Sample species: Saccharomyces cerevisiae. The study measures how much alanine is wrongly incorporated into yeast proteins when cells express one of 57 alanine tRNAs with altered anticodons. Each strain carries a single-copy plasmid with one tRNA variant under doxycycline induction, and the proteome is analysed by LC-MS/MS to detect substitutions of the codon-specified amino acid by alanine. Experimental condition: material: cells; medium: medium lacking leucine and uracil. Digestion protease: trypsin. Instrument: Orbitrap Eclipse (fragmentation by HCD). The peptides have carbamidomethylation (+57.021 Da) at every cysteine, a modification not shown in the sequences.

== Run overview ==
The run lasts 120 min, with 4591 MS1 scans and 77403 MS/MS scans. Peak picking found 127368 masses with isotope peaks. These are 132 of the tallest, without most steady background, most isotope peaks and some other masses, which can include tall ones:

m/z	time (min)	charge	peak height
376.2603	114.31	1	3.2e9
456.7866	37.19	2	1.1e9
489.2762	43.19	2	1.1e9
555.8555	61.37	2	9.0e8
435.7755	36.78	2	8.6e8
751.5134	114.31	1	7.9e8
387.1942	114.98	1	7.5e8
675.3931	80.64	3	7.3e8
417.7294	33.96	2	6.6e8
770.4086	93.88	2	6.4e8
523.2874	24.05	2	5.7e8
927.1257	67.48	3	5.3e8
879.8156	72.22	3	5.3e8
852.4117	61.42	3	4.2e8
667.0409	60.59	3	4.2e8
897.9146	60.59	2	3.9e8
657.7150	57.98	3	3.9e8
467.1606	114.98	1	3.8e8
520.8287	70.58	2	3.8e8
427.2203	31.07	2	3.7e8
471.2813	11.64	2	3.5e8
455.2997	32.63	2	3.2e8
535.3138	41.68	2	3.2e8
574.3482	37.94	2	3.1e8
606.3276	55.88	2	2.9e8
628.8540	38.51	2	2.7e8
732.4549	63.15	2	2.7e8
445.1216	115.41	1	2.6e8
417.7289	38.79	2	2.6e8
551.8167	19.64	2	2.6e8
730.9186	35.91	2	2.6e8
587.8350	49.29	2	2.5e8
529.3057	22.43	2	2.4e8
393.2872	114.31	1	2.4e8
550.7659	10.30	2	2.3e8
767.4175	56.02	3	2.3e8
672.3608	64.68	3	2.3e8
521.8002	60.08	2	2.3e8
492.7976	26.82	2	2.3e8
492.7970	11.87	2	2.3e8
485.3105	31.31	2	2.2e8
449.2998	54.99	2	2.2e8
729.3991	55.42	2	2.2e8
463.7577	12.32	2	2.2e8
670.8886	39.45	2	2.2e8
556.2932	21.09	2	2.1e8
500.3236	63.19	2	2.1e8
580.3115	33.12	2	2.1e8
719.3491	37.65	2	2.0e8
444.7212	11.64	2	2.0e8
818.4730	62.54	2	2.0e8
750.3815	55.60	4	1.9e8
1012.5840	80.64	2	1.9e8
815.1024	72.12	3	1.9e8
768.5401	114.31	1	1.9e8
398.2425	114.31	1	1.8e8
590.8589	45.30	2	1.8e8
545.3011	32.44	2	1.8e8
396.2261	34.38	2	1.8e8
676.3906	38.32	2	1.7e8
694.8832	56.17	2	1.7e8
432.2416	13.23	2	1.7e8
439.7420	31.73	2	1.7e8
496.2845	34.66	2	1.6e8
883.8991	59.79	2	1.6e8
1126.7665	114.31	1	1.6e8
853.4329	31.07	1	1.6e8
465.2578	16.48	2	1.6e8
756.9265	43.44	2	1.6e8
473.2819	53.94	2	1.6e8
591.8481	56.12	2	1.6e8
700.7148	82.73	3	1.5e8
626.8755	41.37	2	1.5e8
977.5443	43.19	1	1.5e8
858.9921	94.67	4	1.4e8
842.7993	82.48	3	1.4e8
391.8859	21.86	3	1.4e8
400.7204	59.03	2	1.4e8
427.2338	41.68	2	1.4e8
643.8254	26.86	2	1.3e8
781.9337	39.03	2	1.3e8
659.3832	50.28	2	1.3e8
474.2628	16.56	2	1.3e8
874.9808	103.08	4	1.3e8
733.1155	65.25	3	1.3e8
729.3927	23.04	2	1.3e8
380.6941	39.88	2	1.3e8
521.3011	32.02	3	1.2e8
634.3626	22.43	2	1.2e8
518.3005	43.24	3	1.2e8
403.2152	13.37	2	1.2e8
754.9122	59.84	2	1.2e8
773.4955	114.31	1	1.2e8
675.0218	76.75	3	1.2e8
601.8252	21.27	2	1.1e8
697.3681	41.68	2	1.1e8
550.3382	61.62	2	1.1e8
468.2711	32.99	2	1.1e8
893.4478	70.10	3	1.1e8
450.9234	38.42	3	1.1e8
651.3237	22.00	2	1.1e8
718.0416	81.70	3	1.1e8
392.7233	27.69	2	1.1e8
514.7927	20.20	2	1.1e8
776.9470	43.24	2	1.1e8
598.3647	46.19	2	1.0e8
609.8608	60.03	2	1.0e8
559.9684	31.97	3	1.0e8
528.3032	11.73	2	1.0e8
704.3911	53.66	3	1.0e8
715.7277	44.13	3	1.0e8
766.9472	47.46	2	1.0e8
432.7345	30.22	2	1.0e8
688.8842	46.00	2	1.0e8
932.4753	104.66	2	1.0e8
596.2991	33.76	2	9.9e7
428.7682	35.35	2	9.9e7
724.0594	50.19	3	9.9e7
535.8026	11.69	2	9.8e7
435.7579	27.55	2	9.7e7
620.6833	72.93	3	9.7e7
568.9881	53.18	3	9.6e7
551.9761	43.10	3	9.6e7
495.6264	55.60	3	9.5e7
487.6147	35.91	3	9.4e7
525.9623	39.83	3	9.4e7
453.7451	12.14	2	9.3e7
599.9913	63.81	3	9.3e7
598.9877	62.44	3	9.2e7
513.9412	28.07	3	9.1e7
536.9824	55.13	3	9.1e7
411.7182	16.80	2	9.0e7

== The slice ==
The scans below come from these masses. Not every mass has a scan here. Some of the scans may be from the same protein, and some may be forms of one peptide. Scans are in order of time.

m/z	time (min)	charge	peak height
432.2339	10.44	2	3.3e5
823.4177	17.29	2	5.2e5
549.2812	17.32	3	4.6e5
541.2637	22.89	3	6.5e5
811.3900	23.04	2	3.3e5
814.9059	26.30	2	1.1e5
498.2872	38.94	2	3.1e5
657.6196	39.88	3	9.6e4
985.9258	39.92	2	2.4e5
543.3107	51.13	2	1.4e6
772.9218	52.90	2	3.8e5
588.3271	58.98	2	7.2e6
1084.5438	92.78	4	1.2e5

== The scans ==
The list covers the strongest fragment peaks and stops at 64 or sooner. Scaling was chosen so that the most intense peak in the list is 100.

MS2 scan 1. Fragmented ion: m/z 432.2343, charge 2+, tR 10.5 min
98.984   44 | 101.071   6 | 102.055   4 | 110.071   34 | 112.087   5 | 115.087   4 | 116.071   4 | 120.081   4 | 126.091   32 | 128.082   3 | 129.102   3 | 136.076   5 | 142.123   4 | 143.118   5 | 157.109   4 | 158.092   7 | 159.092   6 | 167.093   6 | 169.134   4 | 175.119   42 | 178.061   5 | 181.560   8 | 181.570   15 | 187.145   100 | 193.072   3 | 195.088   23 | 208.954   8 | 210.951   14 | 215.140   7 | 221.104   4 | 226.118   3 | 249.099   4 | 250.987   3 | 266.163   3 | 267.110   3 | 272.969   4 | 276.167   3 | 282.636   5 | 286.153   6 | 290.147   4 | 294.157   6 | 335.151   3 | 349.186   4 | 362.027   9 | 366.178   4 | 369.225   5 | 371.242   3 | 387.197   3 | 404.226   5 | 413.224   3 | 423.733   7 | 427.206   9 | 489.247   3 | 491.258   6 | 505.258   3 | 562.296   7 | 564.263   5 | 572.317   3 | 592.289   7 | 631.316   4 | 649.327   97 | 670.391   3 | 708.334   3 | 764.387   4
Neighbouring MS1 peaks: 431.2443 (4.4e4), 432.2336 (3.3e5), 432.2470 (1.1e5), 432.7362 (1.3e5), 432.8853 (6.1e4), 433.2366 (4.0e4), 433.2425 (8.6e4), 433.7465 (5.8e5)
Candidates:
1. TISASTQR | 99%
Source protein: BEM1-interacting protein 2 (BOI2, P39969)
Ions assigned: 187.145 (a2) | 649.327 (y6) | 175.119 (y1) | 158.092 (y1-NH3) | 562.296 (y5) | 215.140 (b2) | 286.153 (y2-NH3) | 491.258 (y4) | 101.071 (imm(Q)) | 112.087 (imm(R-NH3)) | 404.226 (y3) | 631.316 (y6-H2O) | 157.109 (y1-H2O) | 387.197 (y3-NH3)

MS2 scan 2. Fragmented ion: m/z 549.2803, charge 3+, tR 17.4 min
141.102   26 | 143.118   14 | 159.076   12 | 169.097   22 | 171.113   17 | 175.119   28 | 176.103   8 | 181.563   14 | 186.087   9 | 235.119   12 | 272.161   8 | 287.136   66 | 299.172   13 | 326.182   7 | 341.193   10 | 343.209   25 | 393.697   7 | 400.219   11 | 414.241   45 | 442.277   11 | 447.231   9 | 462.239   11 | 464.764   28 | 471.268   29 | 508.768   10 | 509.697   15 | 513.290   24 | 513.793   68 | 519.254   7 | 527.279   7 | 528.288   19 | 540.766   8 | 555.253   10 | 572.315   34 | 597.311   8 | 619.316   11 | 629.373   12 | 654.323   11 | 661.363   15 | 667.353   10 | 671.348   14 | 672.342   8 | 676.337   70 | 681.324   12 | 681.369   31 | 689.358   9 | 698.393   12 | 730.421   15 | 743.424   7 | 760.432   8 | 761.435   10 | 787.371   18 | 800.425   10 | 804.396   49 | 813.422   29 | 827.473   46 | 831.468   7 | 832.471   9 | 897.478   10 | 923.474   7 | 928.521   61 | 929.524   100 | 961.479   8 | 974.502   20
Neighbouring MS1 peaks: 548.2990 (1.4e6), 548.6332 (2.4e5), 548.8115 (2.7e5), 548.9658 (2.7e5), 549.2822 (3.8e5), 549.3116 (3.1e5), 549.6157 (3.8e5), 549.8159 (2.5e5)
Candidates:
1. QAASQSVK[+42.0106]QGATNASR | 90%
Source protein: Mitochondrial import inner membrane translocase subunit TIM16 (PAM16, P42949)
Ions assigned: 676.337 (y7) | 287.136 (internal-ASQ) | 804.396 (y8) | 175.119 (y1) | 974.502 (y9) | 528.288 (y10-H2O^2+) | 787.371 (y8-NH3) | 143.118 (imm(K(ac))) | 654.323 (b7-H2O) | 619.316 (y6) | 555.253 (b6-H2O) | 447.231 (y4) | 393.697 (y8-H2O^2+)

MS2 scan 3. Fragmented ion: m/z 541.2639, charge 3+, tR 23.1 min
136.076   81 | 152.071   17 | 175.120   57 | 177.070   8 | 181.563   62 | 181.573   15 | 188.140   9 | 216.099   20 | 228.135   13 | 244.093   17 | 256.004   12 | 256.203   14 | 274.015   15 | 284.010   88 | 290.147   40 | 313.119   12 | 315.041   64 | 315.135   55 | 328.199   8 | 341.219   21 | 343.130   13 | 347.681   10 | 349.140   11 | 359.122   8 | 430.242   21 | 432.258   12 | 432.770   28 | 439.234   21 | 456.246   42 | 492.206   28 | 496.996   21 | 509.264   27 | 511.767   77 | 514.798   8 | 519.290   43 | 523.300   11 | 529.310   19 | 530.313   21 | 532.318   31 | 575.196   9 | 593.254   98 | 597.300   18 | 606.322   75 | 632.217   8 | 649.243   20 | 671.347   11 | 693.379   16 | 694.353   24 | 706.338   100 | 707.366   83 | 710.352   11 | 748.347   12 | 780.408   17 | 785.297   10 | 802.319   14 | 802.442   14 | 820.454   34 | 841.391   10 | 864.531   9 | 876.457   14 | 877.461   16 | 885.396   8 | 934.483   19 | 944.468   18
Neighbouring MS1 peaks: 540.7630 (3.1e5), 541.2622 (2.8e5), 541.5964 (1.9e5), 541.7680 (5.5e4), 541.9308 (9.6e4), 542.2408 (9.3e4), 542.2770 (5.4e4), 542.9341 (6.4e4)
Candidates:
1. NEDSEGK[+42.0106]LTSSSK[+42.0106]R | 90%
Source protein: BEM1-interacting protein 2 (BOI2, P39969)
Ions assigned: 707.366 (y6) | 606.322 (y5) | 175.120 (y1) | 519.290 (y4) | 820.454 (y7) | 341.219 (internal-GK[+42.0106]L) | 216.099 (a2) | 244.093 (b2) | 802.319 (b7) | 802.442 (y7-H2O) | 432.258 (y3) | 785.297 (b7-NH3) | 575.196 (b5) | 632.217 (b6) | 328.199 (y2-NH3) | 359.122 (b3)

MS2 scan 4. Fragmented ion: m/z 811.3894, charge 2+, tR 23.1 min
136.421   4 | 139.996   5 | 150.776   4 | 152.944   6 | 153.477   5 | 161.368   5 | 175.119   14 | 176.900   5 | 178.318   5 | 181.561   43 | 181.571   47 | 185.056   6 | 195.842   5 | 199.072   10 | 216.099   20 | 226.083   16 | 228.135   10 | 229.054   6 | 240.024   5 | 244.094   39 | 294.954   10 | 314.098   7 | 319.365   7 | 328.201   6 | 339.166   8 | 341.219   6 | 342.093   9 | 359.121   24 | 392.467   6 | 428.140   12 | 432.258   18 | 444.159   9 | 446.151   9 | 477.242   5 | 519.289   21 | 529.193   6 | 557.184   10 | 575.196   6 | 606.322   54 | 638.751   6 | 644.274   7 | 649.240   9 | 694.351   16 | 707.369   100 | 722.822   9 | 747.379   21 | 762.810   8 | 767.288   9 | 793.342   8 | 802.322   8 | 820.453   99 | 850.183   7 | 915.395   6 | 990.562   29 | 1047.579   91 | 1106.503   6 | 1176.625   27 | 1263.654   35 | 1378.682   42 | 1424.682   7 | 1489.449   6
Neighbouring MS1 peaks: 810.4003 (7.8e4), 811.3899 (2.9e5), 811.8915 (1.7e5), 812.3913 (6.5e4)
Same neutral mass as scan 3, in a different charge state and at about the same time. Recurring here: that scan's b5, b7, y1, y3, y4, y5, y6 and y7.
Candidates:
1. NEDSEGK[+42.0106]LTSSSK[+42.0106]R | 90%
Source protein: BEM1-interacting protein 2 (BOI2, P39969)
Ions assigned: 707.369 (y6) | 820.453 (y7) | 1047.579 (y9) | 606.322 (y5) | 1378.682 (y12) | 244.094 (b2) | 1263.654 (y11) | 990.562 (y8) | 1176.625 (y10) | 359.121 (b3) | 519.289 (y4) | 216.099 (a2) | 432.258 (y3) | 226.083 (b2-H2O) | 175.119 (y1) | 428.140 (b4-H2O) | 228.135 (internal-GK[+42.0106]) | 557.184 (b5-H2O) | 446.151 (b4) | 342.093 (b3-NH3) | 802.322 (b7) | 575.196 (b5) | 341.219 (internal-GK[+42.0106]L) | 328.201 (y2-NH3)

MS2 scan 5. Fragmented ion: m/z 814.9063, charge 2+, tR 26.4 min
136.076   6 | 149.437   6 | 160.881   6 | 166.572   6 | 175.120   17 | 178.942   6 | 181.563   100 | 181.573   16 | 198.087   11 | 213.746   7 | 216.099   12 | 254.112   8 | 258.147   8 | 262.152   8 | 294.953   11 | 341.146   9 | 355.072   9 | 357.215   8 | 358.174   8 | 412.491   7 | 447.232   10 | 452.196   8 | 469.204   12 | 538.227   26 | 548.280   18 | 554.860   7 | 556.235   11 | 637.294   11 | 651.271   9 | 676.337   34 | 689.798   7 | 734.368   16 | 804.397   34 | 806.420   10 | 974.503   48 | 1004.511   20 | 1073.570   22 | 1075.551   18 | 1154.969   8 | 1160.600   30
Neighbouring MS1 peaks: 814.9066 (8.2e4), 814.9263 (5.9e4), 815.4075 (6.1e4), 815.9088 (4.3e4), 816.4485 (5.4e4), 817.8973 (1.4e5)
Relative to scan 2, the neutral mass is about 17.02 Da lighter. The peaks in common include that scan's y1, y4, y7, y8 and y9.
Candidates:
1. [-17.0265]-QAASQSVK[+42.0106]QGATNASR | 99%
Source protein: Mitochondrial import inner membrane translocase subunit TIM16 (PAM16, P42949)
Ions assigned: 974.503 (y9) | 676.337 (y7) | 804.397 (y8) | 1160.600 (y11) | 538.227 (b6-H2O) | 1073.570 (y10) | 548.280 (y5) | 175.120 (y1) | 216.099 (internal-SQ) | 469.204 (b5) | 198.087 (internal-SQ-H2O) | 556.235 (b6) | 637.294 (b7-H2O) | 447.232 (y4) | 341.146 (b4) | 262.152 (y2) | 358.174 (internal-AASQ) | 357.215 (internal-SVK[+42.0106]) | 254.112 (b3)

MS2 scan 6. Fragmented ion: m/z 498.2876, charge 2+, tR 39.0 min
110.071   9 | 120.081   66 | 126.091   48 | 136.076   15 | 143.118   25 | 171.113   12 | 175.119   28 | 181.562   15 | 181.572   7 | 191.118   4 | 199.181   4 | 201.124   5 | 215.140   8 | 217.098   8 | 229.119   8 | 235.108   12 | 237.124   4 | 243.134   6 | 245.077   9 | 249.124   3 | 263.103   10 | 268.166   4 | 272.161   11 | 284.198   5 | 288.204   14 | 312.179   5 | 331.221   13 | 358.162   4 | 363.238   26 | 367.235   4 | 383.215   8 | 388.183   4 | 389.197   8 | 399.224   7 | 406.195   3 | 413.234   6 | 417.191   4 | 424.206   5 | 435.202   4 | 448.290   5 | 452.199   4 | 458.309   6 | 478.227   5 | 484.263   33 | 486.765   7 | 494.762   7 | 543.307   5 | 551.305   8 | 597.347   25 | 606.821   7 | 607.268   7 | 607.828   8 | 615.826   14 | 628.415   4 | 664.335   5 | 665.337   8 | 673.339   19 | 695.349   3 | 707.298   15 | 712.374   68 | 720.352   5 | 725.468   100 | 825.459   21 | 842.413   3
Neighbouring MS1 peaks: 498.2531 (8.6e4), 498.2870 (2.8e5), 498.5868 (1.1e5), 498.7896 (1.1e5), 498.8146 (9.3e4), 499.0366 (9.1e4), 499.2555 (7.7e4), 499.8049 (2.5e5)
Candidates:
1. GLIDITAHR | 99%
Source protein: BEM1-interacting protein 2 (BOI2, P39969) (or a close relative)
Ions assigned: 712.374 (y6) | 484.263 (y4) | 175.119 (y1) | 143.118 (a2) | 597.347 (y5) | 825.459 (y7) | 171.113 (b2) | 110.071 (imm(H)) | 383.215 (y3) | 399.224 (b4) | 413.234 (y7^2+) | 312.179 (y2) | 284.198 (b3) | 695.349 (y6-NH3)

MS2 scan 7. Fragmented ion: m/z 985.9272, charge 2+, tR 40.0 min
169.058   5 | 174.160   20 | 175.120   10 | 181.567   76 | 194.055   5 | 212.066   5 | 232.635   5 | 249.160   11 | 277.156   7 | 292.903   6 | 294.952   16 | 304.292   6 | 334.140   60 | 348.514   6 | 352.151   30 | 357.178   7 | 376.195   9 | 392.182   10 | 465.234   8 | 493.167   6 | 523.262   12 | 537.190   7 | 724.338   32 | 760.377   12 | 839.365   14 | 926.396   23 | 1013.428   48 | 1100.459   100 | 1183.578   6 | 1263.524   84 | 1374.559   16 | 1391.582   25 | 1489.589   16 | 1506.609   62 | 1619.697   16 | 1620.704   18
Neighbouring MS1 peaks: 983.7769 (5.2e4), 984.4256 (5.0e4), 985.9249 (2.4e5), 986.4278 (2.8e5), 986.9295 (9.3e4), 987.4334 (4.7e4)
Candidates:
1. TSYIDQYSSSDSNFNSR | 99%
Source protein: BEM1-interacting protein 2 (BOI2, P39969)
Ions assigned: 1100.459 (y10) | 1263.524 (y11) | 1506.609 (y13) | 334.140 (b3-H2O) | 1013.428 (y9) | 724.338 (y6) | 352.151 (b3) | 1391.582 (y12) | 926.396 (y8) | 1620.704 (y14 M+1) | 1489.589 (y13-NH3) | 1374.559 (y12-NH3) | 1619.697 (y14) | 839.365 (y7) | 523.262 (y4) | 249.160 (internal-YI-CO) | 392.182 (internal-YID) | 175.120 (y1) | 376.195 (y3) | 465.234 (b4) | 357.178 (internal-IDQ) | 277.156 (internal-YI)

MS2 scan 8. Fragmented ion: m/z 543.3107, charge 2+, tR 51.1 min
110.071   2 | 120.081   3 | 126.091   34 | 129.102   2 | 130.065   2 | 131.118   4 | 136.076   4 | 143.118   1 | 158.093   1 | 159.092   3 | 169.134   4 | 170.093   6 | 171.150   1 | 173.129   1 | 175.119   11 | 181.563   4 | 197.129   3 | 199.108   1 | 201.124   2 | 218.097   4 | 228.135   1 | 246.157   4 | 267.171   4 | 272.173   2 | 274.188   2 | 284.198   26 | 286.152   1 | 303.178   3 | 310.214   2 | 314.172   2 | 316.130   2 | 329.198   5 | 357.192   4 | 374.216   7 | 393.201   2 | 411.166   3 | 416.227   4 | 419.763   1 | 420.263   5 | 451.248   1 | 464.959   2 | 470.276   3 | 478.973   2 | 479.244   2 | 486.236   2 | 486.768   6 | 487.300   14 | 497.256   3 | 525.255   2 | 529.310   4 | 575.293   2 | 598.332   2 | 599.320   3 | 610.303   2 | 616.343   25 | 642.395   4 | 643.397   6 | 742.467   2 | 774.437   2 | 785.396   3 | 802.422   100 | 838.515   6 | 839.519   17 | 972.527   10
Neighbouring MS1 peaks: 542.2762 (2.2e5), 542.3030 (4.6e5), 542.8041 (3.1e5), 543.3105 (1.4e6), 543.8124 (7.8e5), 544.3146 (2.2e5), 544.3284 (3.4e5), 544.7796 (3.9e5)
Candidates:
1. LK[+42.0106]WELAQR | 99%
Source protein: Mitochondrial import inner membrane translocase subunit TIM16 (PAM16, P42949)
Ions assigned: 802.422 (y6) | 126.091 (imm(K(ac)-NH3)) | 284.198 (b2) | 616.343 (y5) | 487.300 (y4) | 175.119 (y1) | 972.527 (y7) | 374.216 (y3) | 486.768 (y7^2+) | 267.171 (b2-NH3) | 357.192 (y3-NH3) | 470.276 (b3) | 159.092 (imm(W)) | 599.320 (b4) | 785.396 (y6-NH3) | 303.178 (y2) | 314.172 (internal-ELA) | 316.130 (internal-WE) | 598.332 (y5-H2O) | 393.201 (y6-NH3^2+) | 486.236 (internal-K[+42.0106]WE) | 158.093 (y1-NH3) | 143.118 (imm(K(ac))) | 286.152 (y2-NH3)

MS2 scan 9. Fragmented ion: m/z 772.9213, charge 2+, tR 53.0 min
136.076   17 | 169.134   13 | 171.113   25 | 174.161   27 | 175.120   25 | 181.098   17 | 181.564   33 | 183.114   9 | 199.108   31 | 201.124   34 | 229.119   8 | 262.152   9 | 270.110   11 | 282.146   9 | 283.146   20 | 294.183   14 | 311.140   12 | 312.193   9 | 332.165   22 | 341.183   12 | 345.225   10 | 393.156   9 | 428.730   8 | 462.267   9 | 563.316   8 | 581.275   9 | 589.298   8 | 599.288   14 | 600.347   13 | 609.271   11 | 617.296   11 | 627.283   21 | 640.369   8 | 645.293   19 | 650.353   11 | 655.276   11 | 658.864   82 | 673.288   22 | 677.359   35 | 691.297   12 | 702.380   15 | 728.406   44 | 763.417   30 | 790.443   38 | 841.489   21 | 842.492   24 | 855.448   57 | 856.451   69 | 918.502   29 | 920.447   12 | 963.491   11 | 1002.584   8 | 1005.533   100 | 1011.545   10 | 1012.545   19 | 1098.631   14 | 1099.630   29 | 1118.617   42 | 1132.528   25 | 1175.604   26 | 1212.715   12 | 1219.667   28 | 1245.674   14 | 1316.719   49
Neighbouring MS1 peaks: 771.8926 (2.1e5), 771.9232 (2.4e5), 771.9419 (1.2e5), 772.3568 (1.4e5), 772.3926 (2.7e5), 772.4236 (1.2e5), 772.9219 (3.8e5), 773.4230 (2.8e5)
Candidates:
1. EVPTLSQLNTTVSR | 99%
Source protein: BEM1-interacting protein 2 (BOI2, P39969)
Ions assigned: 1005.533 (y9) | 658.864 (y12^2+) | 1316.719 (y12) | 1118.617 (y10) | 790.443 (y7) | 677.359 (y6) | 201.124 (a2) | 918.502 (y8) | 1219.667 (y11) | 175.120 (y1) | 294.183 (internal-PTL-H2O) | 650.353 (y12-NH3^2+) | 262.152 (y2) | 312.193 (internal-PTL) | 462.267 (y4) | 563.316 (y5) | 229.119 (b2) | 640.369 (internal-PTLSQL)

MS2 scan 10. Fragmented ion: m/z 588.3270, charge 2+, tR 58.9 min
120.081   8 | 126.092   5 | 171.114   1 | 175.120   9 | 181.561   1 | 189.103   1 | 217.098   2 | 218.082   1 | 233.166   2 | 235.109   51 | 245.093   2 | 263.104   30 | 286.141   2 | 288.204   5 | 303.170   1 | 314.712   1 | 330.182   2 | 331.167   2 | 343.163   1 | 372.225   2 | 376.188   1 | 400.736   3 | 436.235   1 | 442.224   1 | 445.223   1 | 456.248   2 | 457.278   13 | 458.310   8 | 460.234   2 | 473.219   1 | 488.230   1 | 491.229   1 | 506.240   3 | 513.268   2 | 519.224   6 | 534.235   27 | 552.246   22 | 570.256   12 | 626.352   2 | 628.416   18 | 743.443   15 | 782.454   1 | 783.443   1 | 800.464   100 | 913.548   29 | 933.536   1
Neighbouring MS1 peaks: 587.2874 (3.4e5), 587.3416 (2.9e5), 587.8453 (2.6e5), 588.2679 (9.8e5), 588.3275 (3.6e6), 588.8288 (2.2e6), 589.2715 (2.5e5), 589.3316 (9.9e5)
Candidates:
1. DK[+42.0106]VGEFK[+42.0106]LR | 35%
2. something else | 65%
Source protein: Protease 1 (P15636, Achromobacter lyticus), a common contaminant, if the peptide is right
Ions assigned: 175.120 (y1) | 458.310 (y3) | 120.081 (imm(F)) | 126.092 (imm(K(ac)-NH3)) | 288.204 (y2) | 286.141 (b2)

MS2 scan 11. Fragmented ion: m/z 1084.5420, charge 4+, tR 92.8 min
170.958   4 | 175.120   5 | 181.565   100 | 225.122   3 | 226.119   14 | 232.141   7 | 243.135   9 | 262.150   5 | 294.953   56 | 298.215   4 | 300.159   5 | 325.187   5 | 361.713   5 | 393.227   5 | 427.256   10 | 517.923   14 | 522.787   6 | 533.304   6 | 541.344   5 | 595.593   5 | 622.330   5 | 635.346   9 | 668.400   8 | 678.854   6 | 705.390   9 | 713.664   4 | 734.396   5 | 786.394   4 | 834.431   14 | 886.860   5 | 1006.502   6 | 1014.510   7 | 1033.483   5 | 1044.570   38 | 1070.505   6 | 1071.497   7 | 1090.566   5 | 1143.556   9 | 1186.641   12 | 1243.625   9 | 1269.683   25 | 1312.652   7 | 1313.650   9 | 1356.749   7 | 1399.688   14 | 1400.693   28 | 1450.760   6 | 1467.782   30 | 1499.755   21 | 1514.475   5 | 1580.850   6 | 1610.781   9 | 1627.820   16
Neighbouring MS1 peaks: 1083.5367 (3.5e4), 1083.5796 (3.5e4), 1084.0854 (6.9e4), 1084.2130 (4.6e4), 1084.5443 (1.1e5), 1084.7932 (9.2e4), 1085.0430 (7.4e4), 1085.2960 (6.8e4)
Candidates:
1. IYSPLTNEDPLLSSTFISENDSNSELPTPQPIETAASISR at M+1 | 85%
2. something else | 15%
Source protein: BEM1-interacting protein 2 (BOI2, P39969)
Ions assigned: 1044.570 (y10) | 1467.782 (y14) | 1269.683 (y12) | 834.431 (y8) | 705.390 (y7) | 635.346 (y12^2+) | 1243.625 (b11) | 1450.760 (y14-NH3) | 1580.850 (y15) | 522.787 (y10^2+) | 533.304 (y5) | 175.120 (y1) | 734.396 (y14^2+) | 1033.483 (b9) | 262.150 (y2)

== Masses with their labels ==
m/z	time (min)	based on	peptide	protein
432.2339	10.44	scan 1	TISASTQR	BOI2
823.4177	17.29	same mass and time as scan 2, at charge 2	QAASQSVK[+42.0106]QGATNASR	PAM16
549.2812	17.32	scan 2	QAASQSVK[+42.0106]QGATNASR	PAM16
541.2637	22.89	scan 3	NEDSEGK[+42.0106]LTSSSK[+42.0106]R	BOI2
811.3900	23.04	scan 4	NEDSEGK[+42.0106]LTSSSK[+42.0106]R	BOI2
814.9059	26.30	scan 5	[-17.0265]-QAASQSVK[+42.0106]QGATNASR	PAM16
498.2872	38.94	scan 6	GLIDITAHR	BOI2 (or a close relative)
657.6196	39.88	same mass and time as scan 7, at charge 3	TSYIDQYSSSDSNFNSR	BOI2
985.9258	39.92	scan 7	TSYIDQYSSSDSNFNSR	BOI2
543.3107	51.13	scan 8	LK[+42.0106]WELAQR	PAM16
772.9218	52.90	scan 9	EVPTLSQLNTTVSR	BOI2
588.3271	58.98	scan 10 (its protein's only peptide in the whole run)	DK[+42.0106]VGEFK[+42.0106]LR (only a guess)	Protease 1 (P15636) of Achromobacter lyticus, a contaminant, if the peptide is right (rests on one peptide)
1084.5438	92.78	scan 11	IYSPLTNEDPLLSSTFISENDSNSELPTPQPIETAASISR at M+1	BOI2

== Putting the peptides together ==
- Scans 1, 3, 4, 6, 7, 9 and 11: 6 peptides of BEM1-interacting protein 2 (BOI2, P39969). These scans cover residues 6-19, 122-161, 488-504, 531-544, 811-819 and 959-966 of its 1040 residues. 1 of the peptides could also come from a close relative.
- Scans 2, 5 and 8: 2 peptides of Mitochondrial import inner membrane translocase subunit TIM16 (PAM16, P42949). These scans cover residues 27-42 and 108-115 of its 149 residues.